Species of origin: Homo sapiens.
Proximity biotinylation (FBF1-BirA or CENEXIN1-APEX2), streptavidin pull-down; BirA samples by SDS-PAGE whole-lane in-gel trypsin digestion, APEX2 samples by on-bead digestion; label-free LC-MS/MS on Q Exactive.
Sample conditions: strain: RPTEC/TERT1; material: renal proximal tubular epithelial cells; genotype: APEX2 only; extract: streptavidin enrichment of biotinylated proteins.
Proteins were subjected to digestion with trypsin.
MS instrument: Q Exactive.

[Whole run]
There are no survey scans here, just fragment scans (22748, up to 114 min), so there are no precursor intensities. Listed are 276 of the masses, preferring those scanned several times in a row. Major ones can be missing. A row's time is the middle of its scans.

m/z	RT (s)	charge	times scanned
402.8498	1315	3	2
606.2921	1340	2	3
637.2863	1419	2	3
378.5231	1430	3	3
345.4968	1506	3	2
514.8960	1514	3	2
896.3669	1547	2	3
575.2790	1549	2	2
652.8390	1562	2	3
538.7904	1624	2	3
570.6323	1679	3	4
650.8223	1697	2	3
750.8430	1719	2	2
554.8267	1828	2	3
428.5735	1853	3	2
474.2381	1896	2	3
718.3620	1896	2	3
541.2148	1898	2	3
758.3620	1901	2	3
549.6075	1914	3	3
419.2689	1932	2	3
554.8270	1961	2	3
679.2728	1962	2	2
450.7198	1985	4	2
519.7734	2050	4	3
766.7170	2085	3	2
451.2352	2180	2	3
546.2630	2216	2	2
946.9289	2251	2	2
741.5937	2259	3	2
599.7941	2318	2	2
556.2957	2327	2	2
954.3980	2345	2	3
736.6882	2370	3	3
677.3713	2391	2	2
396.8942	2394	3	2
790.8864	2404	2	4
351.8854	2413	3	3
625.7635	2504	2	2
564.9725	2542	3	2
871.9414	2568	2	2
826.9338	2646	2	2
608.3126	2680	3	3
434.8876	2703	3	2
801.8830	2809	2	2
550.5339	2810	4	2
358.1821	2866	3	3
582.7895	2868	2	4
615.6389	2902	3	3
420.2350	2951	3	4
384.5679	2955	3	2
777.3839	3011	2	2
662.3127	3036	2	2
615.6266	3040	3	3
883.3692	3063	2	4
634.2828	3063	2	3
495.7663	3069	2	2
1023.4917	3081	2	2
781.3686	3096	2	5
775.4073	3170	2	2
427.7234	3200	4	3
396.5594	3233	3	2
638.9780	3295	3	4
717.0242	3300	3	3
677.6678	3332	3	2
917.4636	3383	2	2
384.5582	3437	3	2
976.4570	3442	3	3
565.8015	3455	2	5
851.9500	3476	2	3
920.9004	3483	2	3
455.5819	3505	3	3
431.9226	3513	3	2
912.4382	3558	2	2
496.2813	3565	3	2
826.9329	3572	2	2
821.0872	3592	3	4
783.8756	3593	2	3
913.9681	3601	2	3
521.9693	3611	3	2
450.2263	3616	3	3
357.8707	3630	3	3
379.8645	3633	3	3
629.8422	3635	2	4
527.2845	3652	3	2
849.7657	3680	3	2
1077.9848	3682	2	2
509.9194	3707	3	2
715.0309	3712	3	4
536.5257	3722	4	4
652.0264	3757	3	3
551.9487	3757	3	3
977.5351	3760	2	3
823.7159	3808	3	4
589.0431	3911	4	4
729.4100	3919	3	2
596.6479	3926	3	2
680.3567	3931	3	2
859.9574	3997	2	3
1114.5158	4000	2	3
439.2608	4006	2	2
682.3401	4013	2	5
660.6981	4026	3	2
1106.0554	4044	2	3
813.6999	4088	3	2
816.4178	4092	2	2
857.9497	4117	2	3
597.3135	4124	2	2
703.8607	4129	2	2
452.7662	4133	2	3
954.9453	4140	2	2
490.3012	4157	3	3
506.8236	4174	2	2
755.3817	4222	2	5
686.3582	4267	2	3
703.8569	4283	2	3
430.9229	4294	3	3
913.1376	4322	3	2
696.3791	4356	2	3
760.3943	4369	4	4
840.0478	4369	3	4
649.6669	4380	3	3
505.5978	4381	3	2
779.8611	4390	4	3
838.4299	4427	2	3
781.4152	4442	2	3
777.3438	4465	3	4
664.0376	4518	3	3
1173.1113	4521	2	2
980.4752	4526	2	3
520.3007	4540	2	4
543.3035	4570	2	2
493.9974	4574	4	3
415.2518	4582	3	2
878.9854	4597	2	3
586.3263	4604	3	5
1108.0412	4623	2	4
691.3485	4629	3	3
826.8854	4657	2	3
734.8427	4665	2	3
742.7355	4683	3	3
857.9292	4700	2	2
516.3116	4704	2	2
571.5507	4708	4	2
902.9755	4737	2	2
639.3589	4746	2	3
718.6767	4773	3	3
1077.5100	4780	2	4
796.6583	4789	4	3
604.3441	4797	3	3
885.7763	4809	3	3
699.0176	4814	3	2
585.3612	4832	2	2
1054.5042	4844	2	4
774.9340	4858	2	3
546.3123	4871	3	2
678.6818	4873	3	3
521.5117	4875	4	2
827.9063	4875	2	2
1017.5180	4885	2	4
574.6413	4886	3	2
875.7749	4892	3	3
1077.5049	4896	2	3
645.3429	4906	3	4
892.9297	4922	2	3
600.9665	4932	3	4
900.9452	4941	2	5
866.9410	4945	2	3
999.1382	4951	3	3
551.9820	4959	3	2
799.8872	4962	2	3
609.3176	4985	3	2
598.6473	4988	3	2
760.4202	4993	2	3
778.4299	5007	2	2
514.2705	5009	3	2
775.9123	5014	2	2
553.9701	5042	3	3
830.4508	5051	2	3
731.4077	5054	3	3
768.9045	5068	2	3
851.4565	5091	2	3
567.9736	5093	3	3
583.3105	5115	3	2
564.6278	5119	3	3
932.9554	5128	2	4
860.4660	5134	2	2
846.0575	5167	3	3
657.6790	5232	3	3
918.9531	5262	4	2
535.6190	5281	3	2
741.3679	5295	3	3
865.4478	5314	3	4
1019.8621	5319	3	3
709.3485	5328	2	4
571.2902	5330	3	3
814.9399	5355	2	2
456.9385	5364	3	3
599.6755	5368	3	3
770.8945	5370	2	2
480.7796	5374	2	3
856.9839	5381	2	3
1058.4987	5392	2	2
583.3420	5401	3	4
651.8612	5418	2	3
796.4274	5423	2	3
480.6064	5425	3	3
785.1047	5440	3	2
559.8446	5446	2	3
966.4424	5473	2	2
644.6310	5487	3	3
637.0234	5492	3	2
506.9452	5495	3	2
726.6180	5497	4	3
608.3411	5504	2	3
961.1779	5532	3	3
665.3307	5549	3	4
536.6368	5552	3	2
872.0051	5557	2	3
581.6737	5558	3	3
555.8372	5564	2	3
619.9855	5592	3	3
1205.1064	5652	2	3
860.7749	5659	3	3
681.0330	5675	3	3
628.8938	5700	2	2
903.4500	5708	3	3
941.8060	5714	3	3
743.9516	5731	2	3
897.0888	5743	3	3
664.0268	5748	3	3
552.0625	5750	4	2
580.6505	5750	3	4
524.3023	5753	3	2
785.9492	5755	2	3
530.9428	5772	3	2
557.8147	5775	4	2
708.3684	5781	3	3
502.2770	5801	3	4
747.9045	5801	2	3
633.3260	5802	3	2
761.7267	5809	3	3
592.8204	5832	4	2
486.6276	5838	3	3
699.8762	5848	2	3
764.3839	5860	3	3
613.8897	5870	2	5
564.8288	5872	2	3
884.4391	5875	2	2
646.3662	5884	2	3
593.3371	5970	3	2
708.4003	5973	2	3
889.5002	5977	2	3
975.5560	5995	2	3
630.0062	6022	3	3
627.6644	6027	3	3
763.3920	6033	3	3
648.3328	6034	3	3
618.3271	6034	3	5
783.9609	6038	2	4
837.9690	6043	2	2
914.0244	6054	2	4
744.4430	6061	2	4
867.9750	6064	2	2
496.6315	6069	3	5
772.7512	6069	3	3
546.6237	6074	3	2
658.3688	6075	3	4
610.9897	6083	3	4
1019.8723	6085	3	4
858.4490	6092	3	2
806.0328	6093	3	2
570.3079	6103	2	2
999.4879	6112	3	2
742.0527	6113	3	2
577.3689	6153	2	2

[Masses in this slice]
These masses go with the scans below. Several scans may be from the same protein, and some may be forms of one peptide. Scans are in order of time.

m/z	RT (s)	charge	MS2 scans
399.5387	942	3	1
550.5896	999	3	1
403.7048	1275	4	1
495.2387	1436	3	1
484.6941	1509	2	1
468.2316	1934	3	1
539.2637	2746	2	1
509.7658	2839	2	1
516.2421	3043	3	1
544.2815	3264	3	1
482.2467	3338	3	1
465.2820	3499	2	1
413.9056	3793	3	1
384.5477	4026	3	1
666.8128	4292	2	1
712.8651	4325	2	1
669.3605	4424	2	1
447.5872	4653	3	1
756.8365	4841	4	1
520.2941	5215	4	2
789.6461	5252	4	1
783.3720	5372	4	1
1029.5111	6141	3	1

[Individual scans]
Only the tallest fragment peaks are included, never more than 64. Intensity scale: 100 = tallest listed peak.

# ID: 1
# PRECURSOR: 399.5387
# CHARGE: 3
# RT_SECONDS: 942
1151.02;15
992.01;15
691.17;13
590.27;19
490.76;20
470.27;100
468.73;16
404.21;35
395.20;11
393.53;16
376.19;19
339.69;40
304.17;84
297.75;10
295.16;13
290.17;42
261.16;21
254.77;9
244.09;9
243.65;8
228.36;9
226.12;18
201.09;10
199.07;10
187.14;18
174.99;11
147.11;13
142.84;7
Suggested sequence: RVVDHAEENK (99%)
Annotated peaks:
- y1, 147.11
- int AE, 201.09
- int EN, 244.09
- y2, 261.16
- b5-H2O++, 295.16
- b5++, 304.17
- b6++, 339.69
- parent-H2O+++, 393.53
- b7-H2O++, 395.20
- b7++, 404.21
- b8++, 468.73
- b4, 470.27
- y5, 590.27

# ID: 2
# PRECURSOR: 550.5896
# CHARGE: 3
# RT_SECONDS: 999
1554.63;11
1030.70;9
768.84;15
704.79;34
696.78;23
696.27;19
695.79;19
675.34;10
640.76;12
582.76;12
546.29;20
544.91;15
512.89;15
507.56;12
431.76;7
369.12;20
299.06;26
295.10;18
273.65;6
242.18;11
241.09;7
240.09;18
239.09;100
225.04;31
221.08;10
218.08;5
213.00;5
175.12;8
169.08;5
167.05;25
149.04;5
Suggested sequence: LKEDC[Carbamidomethyl]NNTENKER (99%)
Annotated peaks:
- y1, 175.12
- b2, 242.18
- y4++, 273.65
- y12+++, 512.89
- parent-NH3+++, 544.91
- y4, 546.29
- y9++, 582.76
- y5, 675.34
- y11-H2O++, 695.79
- y11-NH3++, 696.27
- y11++, 704.79
- y12++, 768.84

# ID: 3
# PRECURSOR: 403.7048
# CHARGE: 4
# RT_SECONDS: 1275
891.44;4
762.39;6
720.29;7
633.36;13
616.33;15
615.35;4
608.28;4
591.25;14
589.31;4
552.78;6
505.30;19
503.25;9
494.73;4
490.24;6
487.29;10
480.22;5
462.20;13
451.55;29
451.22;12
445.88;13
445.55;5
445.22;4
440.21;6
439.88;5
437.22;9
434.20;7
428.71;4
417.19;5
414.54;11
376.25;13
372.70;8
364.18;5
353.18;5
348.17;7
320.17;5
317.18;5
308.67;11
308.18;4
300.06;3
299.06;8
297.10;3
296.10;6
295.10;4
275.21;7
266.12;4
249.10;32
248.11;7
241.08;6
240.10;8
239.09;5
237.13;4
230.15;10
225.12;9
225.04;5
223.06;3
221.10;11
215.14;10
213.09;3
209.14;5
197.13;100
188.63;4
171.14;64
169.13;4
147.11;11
Suggested sequence: EIQHVNEEQETKK (99%)
Annotated peaks:
- y1, 147.11
- y3++, 188.63
- a2, 215.14
- b2-H2O, 225.12
- y2, 275.21
- y5-H2O++, 308.18
- y5-NH3++, 308.67
- y5++, 317.18
- b3-H2O, 353.18
- y6-H2O++, 372.70
- y3, 376.25
- y10+++, 414.54
- b7-NH3++, 417.19
- y7-H2O++, 437.22
- int HVNE, 480.22
- y4-H2O, 487.29
- b4-H2O, 490.24
- y8-NH3++, 494.73
- y8++, 503.25
- y4, 505.30
- y9++, 552.78
- b5-H2O, 589.31
- y5-H2O, 615.35
- y5-NH3, 616.33
- y5, 633.36
- y6, 762.39
- y7, 891.44

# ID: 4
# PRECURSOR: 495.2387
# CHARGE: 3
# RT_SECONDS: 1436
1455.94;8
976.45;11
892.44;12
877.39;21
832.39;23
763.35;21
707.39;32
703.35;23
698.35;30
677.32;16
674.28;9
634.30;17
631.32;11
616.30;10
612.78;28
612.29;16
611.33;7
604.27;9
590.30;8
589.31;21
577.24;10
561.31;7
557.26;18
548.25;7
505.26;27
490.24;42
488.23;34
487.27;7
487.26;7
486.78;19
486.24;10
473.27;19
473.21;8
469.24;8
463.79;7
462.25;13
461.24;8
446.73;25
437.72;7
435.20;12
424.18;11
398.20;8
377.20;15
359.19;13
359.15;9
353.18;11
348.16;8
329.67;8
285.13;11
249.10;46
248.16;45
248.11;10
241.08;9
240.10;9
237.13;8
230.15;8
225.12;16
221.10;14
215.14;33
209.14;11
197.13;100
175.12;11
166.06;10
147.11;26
Against scan 3, the neutral mass is about 128.10 Da lighter. Shared peaks include that scan's y1. Moved by the same mass: that scan's y3 to 248.16 (y2 here), y4 to 377.20 (y3 here), y5 to 505.26 (y4 here), y6 to 634.30 (y5 here), y7 to 763.35 (y6 here).
Suggested sequence: EIQHVNEEQETK (99%)
Annotated peaks:
- y1, 147.11
- int HV-CO, 209.14
- a2, 215.14
- b2-H2O, 225.12
- y2-H2O, 230.15
- int HV, 237.13
- y2, 248.16
- b3-H2O, 353.18
- int QET, 359.15
- y3-H2O, 359.19
- y3, 377.20
- y4-NH3, 488.23
- b4-H2O, 490.24
- y4, 505.26
- y9-H2O++, 548.25
- y9++, 557.26
- b5-H2O, 589.31
- y10-H2O++, 612.29
- y10-NH3++, 612.78
- y5-H2O, 616.30
- y5, 634.30
- b6-H2O, 703.35
- y6, 763.35
- b7-H2O, 832.39
- y7, 877.39
- y8, 976.45

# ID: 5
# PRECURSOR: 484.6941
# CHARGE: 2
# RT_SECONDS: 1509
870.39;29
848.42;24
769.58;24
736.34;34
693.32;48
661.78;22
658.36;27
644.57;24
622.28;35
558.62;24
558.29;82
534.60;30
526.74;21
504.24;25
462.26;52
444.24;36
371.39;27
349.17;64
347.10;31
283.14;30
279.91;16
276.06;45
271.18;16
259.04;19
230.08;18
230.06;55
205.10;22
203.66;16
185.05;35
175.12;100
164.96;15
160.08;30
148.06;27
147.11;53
Suggested sequence: C[Carbamidomethyl]DAC[Carbamidomethyl]LSDK (99%)
Annotated peaks:
- y1, 147.11
- b2, 276.06
- b3, 347.10
- y3, 349.17
- y4-H2O, 444.24
- y4, 462.26
- y5, 622.28
- y6, 693.32

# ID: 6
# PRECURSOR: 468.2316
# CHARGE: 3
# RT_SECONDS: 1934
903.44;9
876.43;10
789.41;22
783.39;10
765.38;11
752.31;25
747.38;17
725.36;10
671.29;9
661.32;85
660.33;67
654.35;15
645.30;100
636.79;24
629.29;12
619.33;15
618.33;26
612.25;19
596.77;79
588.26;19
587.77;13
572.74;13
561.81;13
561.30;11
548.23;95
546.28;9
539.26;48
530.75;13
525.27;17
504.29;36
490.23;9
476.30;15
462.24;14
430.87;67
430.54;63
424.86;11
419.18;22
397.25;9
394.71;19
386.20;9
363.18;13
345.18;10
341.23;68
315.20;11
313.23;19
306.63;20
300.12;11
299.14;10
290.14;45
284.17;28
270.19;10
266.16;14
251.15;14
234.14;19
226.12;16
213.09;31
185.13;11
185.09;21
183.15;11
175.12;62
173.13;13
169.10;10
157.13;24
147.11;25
Suggested sequence: LPDSSNKIEEDR (99%)
Annotated peaks:
- y1, 175.12
- a2, 183.15
- int PD-CO, 185.09
- int PD, 213.09
- y2, 290.14
- int PDS, 300.12
- y6-H2O++, 386.20
- y3, 419.18
- y11+++, 430.54
- y11+++ 13C, 430.87
- y9-NH3++, 530.75
- y9++, 539.26
- y4, 548.23
- y10-H2O++, 587.77
- y10-NH3++, 588.26
- y10++, 596.77
- int PDSSNK, 629.29
- y11-NH3++, 636.79
- y11++, 645.30
- y5, 661.32
- y6, 789.41
- y7, 903.44

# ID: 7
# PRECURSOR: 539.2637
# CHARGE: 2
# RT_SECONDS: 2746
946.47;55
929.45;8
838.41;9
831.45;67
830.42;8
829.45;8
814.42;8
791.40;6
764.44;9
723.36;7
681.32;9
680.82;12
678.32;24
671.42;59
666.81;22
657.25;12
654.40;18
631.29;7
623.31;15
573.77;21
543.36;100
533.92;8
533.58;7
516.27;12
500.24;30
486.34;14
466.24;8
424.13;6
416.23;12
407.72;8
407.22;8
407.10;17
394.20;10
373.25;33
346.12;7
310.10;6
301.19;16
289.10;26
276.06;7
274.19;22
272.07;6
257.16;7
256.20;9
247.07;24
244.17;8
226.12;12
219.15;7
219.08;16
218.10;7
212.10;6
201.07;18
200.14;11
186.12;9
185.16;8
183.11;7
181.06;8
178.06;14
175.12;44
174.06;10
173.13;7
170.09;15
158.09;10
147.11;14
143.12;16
Suggested sequence: MDC[Carbamidomethyl]QGLVVR (99%)
Annotated peaks:
- y1-NH3, 158.09
- y1, 175.12
- a2, 219.08
- b2, 247.07
- y2-NH3, 257.16
- y2, 274.19
- int DC[Carbamidomethyl], 276.06
- int C[Carbamidomethyl]Q, 289.10
- int C[Carbamidomethyl]QG, 346.12
- y3, 373.25
- b3, 407.10
- y7++, 416.23
- y4, 486.34
- y5, 543.36
- y6-NH3, 654.40
- y6, 671.42
- y7-NH3, 814.42
- y7, 831.45
- y8-NH3, 929.45
- y8, 946.47

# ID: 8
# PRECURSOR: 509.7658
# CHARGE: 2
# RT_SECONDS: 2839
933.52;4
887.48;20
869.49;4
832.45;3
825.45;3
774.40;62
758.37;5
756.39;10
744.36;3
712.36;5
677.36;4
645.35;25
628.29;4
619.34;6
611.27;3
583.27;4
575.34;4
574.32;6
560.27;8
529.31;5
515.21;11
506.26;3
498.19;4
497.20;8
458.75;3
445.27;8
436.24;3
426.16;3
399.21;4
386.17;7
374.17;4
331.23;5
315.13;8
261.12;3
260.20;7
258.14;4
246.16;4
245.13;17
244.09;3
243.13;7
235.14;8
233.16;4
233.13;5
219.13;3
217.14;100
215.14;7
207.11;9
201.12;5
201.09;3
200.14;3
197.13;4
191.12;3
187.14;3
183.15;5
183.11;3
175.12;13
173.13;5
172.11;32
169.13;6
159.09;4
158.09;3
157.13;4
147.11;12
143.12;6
Suggested sequence: MLEAENALK (99%)
Annotated peaks:
- y1, 147.11
- int EA, 201.09
- int LE-CO, 215.14
- a2, 217.14
- int LE, 243.13
- int EN, 244.09
- b2, 245.13
- y2, 260.20
- int AEN, 315.13
- y3, 331.23
- b3, 374.17
- int AENA, 386.17
- y4, 445.27
- y5, 574.32
- y6, 645.35
- y7-H2O, 756.39
- y7, 774.40
- y8, 887.48

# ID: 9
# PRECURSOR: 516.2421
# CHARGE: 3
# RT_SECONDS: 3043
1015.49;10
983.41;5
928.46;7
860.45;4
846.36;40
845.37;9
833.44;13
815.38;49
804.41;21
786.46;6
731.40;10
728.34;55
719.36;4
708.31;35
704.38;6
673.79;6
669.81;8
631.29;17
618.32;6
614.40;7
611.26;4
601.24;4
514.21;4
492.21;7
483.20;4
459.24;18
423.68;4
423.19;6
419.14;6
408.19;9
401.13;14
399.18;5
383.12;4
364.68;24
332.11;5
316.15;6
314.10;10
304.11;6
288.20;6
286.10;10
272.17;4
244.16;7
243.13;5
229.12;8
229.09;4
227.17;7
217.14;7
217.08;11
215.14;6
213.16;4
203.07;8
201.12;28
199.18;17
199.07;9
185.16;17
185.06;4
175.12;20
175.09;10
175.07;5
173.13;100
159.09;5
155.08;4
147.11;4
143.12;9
Suggested sequence: SLDSESISPGDFHR (99%)
Annotated peaks:
- int PG, 155.08
- a2, 173.13
- int DS-CO, 175.07
- y1, 175.12
- int DS-H2O, 185.06
- int SE-H2O, 199.07
- b2, 201.12
- int DS, 203.07
- int SE, 217.08
- int LD, 229.12
- int SES-H2O, 286.10
- int SES, 304.11
- int DSE-H2O, 314.10
- b3, 316.15
- int DSE, 332.11
- y6++, 364.68
- y7-H2O++, 399.18
- y7++, 408.19
- int DSES, 419.14
- y3, 459.24
- b5-H2O, 514.21
- b6-H2O, 601.24
- y5, 631.29
- y6, 728.34
- y7, 815.38
- y8, 928.46
- y9, 1015.49

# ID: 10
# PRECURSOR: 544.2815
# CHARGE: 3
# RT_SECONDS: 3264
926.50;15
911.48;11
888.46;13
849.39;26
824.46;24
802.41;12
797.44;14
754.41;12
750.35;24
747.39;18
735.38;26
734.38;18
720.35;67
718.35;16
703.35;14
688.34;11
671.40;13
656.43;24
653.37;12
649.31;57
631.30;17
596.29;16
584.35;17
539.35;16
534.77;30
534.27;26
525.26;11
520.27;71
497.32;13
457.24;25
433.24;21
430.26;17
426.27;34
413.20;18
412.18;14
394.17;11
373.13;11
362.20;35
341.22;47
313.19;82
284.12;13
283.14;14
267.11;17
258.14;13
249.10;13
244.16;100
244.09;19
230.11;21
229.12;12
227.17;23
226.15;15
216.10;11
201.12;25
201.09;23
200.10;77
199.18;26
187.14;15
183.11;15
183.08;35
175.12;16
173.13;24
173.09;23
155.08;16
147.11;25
Suggested sequence: AQLLLDQEAESASQK (99%)
Annotated peaks:
- y1, 147.11
- y3-NH3++, 173.09
- b2-NH3, 183.08
- b2, 200.10
- y2-NH3, 258.14
- b3, 313.19
- y3, 362.20
- int DQE, 373.13
- b4, 426.27
- y4, 433.24
- y5, 520.27
- b5, 539.35
- y6-H2O, 631.30
- y6, 649.31
- y7, 720.35
- y8, 849.39
- b8, 911.48

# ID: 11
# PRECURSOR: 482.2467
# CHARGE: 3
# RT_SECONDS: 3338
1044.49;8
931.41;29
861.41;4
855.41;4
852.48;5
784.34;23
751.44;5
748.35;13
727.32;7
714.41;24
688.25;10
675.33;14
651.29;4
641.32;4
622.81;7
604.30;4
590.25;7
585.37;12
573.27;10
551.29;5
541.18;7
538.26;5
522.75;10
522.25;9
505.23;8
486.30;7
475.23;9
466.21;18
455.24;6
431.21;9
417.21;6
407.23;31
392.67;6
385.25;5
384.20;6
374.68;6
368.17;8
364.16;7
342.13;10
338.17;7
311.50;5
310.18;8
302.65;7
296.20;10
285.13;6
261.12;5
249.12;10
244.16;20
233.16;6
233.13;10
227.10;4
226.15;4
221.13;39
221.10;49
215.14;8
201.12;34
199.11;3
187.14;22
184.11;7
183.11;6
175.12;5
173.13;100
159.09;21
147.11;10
Suggested sequence: TVVTIFGHDC[Carbamidomethyl]APK (99%)
Annotated peaks:
- y1, 147.11
- a2, 173.13
- b2-H2O, 183.11
- b2, 201.12
- y2-H2O, 226.15
- y2, 244.16
- y6++, 364.16
- y7++, 392.67
- int IFGH, 455.24
- y8++, 466.21
- y4, 475.23
- y9++, 522.75
- y10++, 573.27
- y5, 590.25
- y11++, 622.81
- y6, 727.32
- y7, 784.34
- y8, 931.41
- y9, 1044.49

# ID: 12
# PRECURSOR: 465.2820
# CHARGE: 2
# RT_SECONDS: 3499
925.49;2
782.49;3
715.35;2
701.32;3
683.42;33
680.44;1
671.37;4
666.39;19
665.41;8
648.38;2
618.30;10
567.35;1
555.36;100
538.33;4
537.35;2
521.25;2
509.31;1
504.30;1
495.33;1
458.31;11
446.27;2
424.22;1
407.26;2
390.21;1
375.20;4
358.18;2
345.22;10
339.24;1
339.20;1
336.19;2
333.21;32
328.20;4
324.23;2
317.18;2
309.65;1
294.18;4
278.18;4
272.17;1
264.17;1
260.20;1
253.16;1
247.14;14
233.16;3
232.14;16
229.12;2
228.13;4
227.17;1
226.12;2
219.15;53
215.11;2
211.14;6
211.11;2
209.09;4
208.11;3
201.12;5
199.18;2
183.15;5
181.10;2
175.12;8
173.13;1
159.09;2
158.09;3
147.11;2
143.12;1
Suggested sequence: FVQPLLGR (99%)
Annotated peaks:
- y1-NH3, 158.09
- y1, 175.12
- int PL-CO, 183.15
- int LL-CO, 199.18
- int PL, 211.14
- y2-NH3, 215.11
- a2, 219.15
- int QP, 226.12
- int LL, 227.17
- int VQ, 228.13
- y2, 232.14
- b2, 247.14
- y5++, 278.18
- int PLL, 324.23
- y3-NH3, 328.20
- int QPL, 339.20
- y3, 345.22
- b3, 375.20
- y4, 458.31
- y5-NH3, 538.33
- y5, 555.36
- y6-NH3, 666.39
- y6, 683.42
- y7, 782.49

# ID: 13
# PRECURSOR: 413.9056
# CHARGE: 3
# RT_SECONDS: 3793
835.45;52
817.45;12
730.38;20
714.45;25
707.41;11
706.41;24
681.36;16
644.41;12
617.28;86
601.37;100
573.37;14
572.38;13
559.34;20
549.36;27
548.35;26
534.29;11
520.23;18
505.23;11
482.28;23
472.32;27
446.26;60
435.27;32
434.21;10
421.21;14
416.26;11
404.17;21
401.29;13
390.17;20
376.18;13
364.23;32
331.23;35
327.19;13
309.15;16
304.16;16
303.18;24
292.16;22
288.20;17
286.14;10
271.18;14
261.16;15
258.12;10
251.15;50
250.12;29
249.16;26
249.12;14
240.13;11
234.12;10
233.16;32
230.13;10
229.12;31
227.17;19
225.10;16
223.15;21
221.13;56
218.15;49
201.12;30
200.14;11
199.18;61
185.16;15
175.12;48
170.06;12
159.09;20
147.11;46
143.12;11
Suggested sequence: LYKEFIDLAK (99%)
Annotated peaks:
- y1, 147.11
- y2-H2O, 200.14
- y2-NH3, 201.12
- y2, 218.15
- a2, 249.16
- y3, 331.23
- int FID, 376.18
- int YKE, 421.21
- y4, 446.26
- y8++, 482.28
- int EFID, 505.23
- b4, 534.29
- y5, 559.34
- b5, 681.36
- y6, 706.41
- y7-H2O, 817.45
- y7, 835.45

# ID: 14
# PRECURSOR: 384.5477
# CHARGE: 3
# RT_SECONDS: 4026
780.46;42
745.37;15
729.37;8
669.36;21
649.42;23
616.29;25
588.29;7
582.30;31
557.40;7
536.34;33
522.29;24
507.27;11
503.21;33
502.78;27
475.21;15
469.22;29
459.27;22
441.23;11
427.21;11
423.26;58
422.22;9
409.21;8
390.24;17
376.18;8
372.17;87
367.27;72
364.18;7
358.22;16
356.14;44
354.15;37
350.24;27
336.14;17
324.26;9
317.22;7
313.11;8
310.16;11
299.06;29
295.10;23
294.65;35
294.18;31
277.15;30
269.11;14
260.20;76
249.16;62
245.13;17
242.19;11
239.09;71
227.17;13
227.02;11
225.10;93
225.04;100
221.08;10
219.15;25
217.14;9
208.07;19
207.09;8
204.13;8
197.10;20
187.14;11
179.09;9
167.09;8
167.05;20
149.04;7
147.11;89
Suggested sequence: FSHMLLYLK (99%)
Annotated peaks:
- y1, 147.11
- y2-H2O, 242.19
- y2, 260.20
- b3-H2O, 354.15
- int SHM, 356.14
- int MLL, 358.22
- b3, 372.17
- int LLY, 390.24
- y3, 423.26
- y7++, 459.27
- int SHML, 469.22
- a4, 475.21
- y8++, 502.78
- b4, 503.21
- y4, 536.34
- a5, 588.29
- b5, 616.29
- y5, 649.42
- b6, 729.37
- y6, 780.46

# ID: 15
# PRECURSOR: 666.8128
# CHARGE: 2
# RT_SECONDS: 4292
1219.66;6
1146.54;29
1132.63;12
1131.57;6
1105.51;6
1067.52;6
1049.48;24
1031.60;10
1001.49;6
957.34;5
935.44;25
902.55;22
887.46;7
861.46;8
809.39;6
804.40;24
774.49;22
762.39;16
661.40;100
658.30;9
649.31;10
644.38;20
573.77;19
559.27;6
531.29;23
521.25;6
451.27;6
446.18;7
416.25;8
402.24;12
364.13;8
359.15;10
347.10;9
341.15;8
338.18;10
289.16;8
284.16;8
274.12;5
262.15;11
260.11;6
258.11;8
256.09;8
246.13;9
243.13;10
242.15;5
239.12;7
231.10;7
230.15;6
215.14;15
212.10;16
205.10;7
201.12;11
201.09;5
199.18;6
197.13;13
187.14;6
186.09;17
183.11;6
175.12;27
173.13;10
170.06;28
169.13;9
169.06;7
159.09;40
Suggested sequence: WPNMC[Carbamidomethyl]IEINR (99%)
Annotated peaks:
- imm. W, 159.09
- y1, 175.12
- y2, 289.16
- y3, 402.24
- y4, 531.29
- y9++, 573.77
- y5, 644.38
- parent-NH3++, 658.30
- y6, 804.40
- y7, 935.44
- y8, 1049.48
- y9, 1146.54

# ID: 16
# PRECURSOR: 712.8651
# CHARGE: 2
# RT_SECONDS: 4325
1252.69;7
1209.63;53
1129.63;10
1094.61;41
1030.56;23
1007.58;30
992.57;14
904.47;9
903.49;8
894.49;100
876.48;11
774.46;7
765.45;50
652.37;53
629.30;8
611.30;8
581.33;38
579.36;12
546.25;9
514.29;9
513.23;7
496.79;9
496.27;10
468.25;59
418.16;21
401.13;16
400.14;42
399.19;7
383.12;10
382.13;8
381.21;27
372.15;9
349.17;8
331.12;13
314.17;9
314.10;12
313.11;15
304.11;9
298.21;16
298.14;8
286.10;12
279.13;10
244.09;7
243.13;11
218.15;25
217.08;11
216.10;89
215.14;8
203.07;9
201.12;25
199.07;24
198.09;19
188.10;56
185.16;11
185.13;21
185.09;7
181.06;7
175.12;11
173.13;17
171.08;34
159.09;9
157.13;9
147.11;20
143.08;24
Suggested sequence: NTDSIELALSYAK (99%)
Annotated peaks:
- y1, 147.11
- int LA-CO, 157.13
- int LA, 185.13
- a2, 188.10
- b2-H2O, 198.09
- b2-NH3, 199.07
- y2-NH3, 201.12
- int DS, 203.07
- int IE-CO, 215.14
- b2, 216.10
- int TD, 217.08
- y2, 218.15
- int IE, 243.13
- int TDS-H2O, 286.10
- int LAL, 298.21
- int TDS, 304.11
- b3-H2O, 313.11
- b3-NH3, 314.10
- int ELA, 314.17
- b3, 331.12
- y3, 381.21
- b4-H2O, 400.14
- b4, 418.16
- y4, 468.25
- b5-H2O, 513.23
- y5, 581.33
- y6, 652.37
- y7, 765.45
- y8-H2O, 876.48
- y8, 894.49
- y9, 1007.58
- y10, 1094.61
- y11, 1209.63

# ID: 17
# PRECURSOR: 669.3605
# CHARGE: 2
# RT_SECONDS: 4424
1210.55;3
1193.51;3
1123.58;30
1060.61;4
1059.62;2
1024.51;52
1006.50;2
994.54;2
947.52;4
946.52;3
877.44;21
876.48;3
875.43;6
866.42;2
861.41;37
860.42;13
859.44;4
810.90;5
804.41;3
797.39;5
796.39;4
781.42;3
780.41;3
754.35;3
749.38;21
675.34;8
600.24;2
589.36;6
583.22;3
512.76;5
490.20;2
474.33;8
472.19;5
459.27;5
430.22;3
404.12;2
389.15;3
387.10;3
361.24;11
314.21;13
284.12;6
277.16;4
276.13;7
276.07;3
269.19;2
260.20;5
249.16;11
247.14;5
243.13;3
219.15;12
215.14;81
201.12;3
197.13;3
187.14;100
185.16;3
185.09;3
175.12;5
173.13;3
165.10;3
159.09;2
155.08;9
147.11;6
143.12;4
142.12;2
Suggested sequence: TLVFQC[Carbamidomethyl]DLTLK (99%)
Annotated peaks:
- y1, 147.11
- a2, 187.14
- b2-H2O, 197.13
- b2, 215.14
- int VF-CO, 219.15
- int VF, 247.14
- y2, 260.20
- int C[Carbamidomethyl]D, 276.07
- int FQ, 276.13
- b3, 314.21
- y3, 361.24
- int C[Carbamidomethyl]DL, 389.15
- int QC[Carbamidomethyl]D, 404.12
- y7-H2O++, 430.22
- y4, 474.33
- int C[Carbamidomethyl]DLT, 490.20
- y8++, 512.76
- y5, 589.36
- y6, 749.38
- y7-H2O, 859.44
- y7-NH3, 860.42
- y7, 877.44
- y8-H2O, 1006.50
- y8, 1024.51
- y9, 1123.58

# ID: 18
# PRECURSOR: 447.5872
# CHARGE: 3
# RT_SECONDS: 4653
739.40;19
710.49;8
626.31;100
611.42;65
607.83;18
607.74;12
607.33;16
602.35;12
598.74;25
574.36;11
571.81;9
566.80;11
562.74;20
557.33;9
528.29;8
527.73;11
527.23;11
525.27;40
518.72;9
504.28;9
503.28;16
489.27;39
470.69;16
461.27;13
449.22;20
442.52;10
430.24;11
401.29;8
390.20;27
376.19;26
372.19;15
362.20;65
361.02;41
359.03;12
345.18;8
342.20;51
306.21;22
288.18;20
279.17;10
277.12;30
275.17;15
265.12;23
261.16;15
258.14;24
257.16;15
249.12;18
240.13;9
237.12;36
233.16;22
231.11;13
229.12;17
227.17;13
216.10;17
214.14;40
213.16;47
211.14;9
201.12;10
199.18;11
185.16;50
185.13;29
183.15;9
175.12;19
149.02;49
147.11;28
Suggested sequence: LVEFLITYSQK (99%)
Annotated peaks:
- y1, 147.11
- a2, 185.16
- b2, 213.16
- y2-H2O, 257.16
- y2-NH3, 258.14
- y2, 275.17
- b3, 342.20
- y3-NH3, 345.18
- y3, 362.20
- int EFL-H2O, 372.19
- int VEF, 376.19
- int EFL, 390.20
- a4, 461.27
- b4, 489.27
- int EFLI, 503.28
- y4, 525.27
- a5, 574.36
- b5, 602.35
- y5, 626.31
- y6, 739.40

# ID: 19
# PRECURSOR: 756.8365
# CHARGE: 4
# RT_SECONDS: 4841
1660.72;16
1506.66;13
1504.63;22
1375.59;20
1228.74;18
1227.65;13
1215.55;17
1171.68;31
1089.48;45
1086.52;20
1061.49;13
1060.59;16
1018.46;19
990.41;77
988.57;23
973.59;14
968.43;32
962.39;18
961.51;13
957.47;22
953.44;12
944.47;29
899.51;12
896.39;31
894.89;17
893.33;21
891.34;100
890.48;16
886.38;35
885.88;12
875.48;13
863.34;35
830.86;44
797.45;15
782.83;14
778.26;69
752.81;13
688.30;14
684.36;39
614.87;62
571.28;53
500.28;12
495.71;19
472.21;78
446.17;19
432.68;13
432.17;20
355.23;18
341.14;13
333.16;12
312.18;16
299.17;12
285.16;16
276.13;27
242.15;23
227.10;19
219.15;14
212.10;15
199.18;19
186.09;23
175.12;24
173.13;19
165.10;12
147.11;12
Suggested sequence: C[Carbamidomethyl]RDC[Carbamidomethyl]EGIVVFQGVEC[Carbamidomethyl]EEC[Carbamidomethyl]LLVC[Carbamidomethyl]HR (99%)
Annotated peaks:
- y1, 175.12
- int QG, 186.09
- int FQ, 276.13
- int QGV, 285.16
- y2, 312.18
- int FQG, 333.16
- b7++, 446.17
- y3, 472.21
- b8++, 495.71
- y4, 571.28
- y5, 684.36
- y10++, 688.30
- y11++, 752.81
- b6, 778.26
- y6, 797.45
- y13++, 830.86
- a7, 863.34
- y14-H2O++, 885.88
- y14-NH3++, 886.38
- b7, 891.34
- y14++, 894.89
- b15-H2O++, 896.39
- y7, 957.47
- y15++, 968.43
- b8, 990.41
- y8, 1086.52
- b9, 1089.48
- y9, 1215.55
- y10, 1375.59
- y11, 1504.63
- y13, 1660.72

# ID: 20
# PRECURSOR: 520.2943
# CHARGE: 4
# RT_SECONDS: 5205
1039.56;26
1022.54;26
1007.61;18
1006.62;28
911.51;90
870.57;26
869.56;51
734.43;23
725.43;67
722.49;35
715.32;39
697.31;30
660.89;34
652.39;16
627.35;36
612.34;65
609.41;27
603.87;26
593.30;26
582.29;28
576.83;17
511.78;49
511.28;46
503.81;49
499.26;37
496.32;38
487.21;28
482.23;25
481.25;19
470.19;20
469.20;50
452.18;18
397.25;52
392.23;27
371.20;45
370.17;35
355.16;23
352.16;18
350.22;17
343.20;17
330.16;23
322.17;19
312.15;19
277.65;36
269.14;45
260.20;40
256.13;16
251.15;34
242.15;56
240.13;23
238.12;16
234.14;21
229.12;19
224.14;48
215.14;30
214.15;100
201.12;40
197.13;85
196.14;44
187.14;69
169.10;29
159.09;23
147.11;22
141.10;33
Suggested sequence: QLPASNFNSLHFLIVHLK (99%)
Annotated peaks:
- y1, 147.11
- a2, 214.15
- b2-H2O, 224.14
- int PAS-H2O, 238.12
- b2, 242.15
- int PAS, 256.13
- y2, 260.20
- b3-NH3, 322.17
- int IVH, 350.22
- int PASN, 370.17
- b4-H2O, 392.23
- y3, 397.25
- y4, 496.32
- y8++, 503.81
- b6-H2O, 593.30
- y10++, 603.87
- y5, 609.41
- y11++, 660.89
- y6, 722.49
- y12++, 734.43
- y7, 869.56
- y8, 1006.62
Likely also present: EKDNIDITLQWLIQHSK (4+, m/z 521.03): y2 234.14, y3 371.20, b4 487.21, y4 499.26, y5 612.34, b6 715.32, y6 725.43, y7 911.51, y8 1039.56

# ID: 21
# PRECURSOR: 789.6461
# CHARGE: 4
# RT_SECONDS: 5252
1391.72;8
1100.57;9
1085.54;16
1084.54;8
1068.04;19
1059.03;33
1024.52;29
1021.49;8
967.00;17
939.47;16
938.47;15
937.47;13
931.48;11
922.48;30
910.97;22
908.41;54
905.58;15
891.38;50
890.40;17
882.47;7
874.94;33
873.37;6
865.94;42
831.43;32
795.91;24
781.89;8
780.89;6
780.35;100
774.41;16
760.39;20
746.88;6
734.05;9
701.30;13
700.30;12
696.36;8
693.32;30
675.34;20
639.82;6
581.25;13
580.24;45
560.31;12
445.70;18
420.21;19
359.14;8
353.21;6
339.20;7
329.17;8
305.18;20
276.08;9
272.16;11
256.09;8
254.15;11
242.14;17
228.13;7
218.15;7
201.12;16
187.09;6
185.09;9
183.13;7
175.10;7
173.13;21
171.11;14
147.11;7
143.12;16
Suggested sequence: AVTVNLFHMQHLQAASLADSLQSLC[Carbamidomethyl]DSAK (99%)
Annotated peaks:
- a2, 143.12
- y1, 147.11
- y2-NH3, 201.12
- y2, 218.15
- int NL, 228.13
- b3-H2O, 254.15
- b3, 272.16
- y3, 305.18
- b4-H2O, 353.21
- y4, 420.21
- y8-H2O++, 445.70
- y5, 580.24
- b11++, 639.82
- y6, 693.32
- b12++, 696.36
- b13++, 760.39
- y7, 780.35
- b14++, 795.91
- b15++, 831.43
- b16-H2O++, 865.94
- b16++, 874.94
- y8-H2O, 890.40
- y8-NH3, 891.38
- y8, 908.41
- b17-H2O++, 922.48
- b17++, 931.48
- y18++, 939.47
- b18++, 967.00
- y9, 1021.49
- b19++, 1024.52
- b20-H2O++, 1059.03
- b20++, 1068.04
- b12, 1391.72

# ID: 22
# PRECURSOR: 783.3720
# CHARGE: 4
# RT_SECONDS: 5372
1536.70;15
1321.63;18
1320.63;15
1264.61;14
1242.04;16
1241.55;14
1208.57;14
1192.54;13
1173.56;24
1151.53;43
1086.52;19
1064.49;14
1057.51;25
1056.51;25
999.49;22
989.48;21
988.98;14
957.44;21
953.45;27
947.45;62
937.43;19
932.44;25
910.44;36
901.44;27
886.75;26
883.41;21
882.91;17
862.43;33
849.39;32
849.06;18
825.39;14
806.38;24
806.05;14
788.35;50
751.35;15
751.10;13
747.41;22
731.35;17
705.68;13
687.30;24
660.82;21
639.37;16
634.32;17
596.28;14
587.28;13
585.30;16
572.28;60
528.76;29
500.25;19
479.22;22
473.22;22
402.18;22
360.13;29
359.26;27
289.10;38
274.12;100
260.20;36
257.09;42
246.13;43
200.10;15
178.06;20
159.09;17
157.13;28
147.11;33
Suggested sequence: LC[Carbamidomethyl]QALENGMHLVDISEFSSHDIC[Carbamidomethyl]DVLK (99%)
Annotated peaks:
- y1, 147.11
- int QA, 200.10
- a2, 246.13
- y2, 260.20
- b2, 274.12
- int C[Carbamidomethyl]Q, 289.10
- y3, 359.26
- int C[Carbamidomethyl]QA, 360.13
- b3, 402.18
- b4, 473.22
- y8++, 500.25
- y10++, 587.28
- y5, 634.32
- y11++, 660.82
- y6, 747.41
- y21+++, 806.05
- y21+++ 13C, 806.38
- y14++, 825.39
- y22+++, 849.06
- y22+++ 13C, 849.39
- y7, 862.43
- y15++, 882.91
- y15++ 13C, 883.41
- y23+++, 886.75
- y24+++, 910.44
- y16++, 932.44
- y17++, 988.98
- y17++ 13C, 989.48
- y8, 999.49
- y18++, 1057.51
- y9, 1086.52
- y10, 1173.56
- b21++, 1192.54
- y21++, 1208.57
- y11, 1320.63
- y11 13C, 1321.63
- y13, 1536.70

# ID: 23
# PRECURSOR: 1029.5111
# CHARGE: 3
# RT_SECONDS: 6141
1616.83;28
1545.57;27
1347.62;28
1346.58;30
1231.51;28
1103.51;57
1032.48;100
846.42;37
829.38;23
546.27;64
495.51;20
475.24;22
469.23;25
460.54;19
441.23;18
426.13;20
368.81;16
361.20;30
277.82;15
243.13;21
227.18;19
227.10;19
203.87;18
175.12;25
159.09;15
Suggested sequence: LITWYNPLSAPELELDQAGENSVANWR (90%)
Annotated peaks:
- imm. W, 159.09
- y1, 175.12
- int PE, 227.10
- b2, 227.18
- int EL, 243.13
- y2, 361.20
- int PELE, 469.23
- y3, 475.24
- y4, 546.27
- y7-NH3, 829.38
- y7, 846.42
- y9, 1032.48
- y10, 1103.51
- y12, 1346.58

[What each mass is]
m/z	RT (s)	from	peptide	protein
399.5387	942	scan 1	RVVDHAEENK	ARHGAP29
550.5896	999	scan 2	LKEDC[Carbamidomethyl]NNTENKER	SH3BP4
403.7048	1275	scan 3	EIQHVNEEQETKK	ARHGAP29
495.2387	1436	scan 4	EIQHVNEEQETK	ARHGAP29
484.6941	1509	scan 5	C[Carbamidomethyl]DAC[Carbamidomethyl]LSDK	ARHGAP29
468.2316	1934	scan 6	LPDSSNKIEEDR	ARHGAP29
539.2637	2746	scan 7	MDC[Carbamidomethyl]QGLVVR	SH3BP4
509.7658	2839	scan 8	MLEAENALK	ARHGAP29
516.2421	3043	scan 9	SLDSESISPGDFHR	ARHGAP29
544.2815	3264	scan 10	AQLLLDQEAESASQK	ARHGAP29
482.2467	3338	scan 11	TVVTIFGHDC[Carbamidomethyl]APK	SH3BP4
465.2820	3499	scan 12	FVQPLLGR	ARHGAP29
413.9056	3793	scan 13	LYKEFIDLAK	ARHGAP29
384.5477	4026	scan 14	FSHMLLYLK	ARHGAP29
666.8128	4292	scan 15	WPNMC[Carbamidomethyl]IEINR	ARHGAP29
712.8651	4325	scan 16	NTDSIELALSYAK	ARHGAP29
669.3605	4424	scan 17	TLVFQC[Carbamidomethyl]DLTLK	ARHGAP29
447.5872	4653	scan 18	LVEFLITYSQK	ARHGAP29
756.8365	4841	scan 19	C[Carbamidomethyl]RDC[Carbamidomethyl]EGIVVFQGVEC[Carbamidomethyl]EEC[Carbamidomethyl]LLVC[Carbamidomethyl]HR	ARHGAP29
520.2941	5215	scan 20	QLPASNFNSLHFLIVHLK	ARHGAP29
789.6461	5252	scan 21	AVTVNLFHMQHLQAASLADSLQSLC[Carbamidomethyl]DSAK	ARHGAP29
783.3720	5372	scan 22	LC[Carbamidomethyl]QALENGMHLVDISEFSSHDIC[Carbamidomethyl]DVLK	ARHGAP29
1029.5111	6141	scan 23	LITWYNPLSAPELELDQAGENSVANWR	PI4KA

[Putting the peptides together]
- Scans 1, 3, 4, 5, 6, 8, 9, 10, 12, 13, 14, 15, 16, 17, 18, 19, 20, 21 and 22: 19 peptides of Rho GTPase-activating protein 29 (ARHGAP29, Q52LW3). These scans cover residues 55-63, 201-213, 289-296, 318-326, 416-455, 506-517, 552-565, 624-647, 718-744, 759-781, 789-798, 809-836, 874-884 and 963-985 of its 1261 residues.
- Scans 2, 7 and 11: 3 peptides of SH3 domain-binding protein 4 (SH3BP4, Q9P0V3). These scans cover residues 490-502, 805-817 and 831-839 of its 963 residues.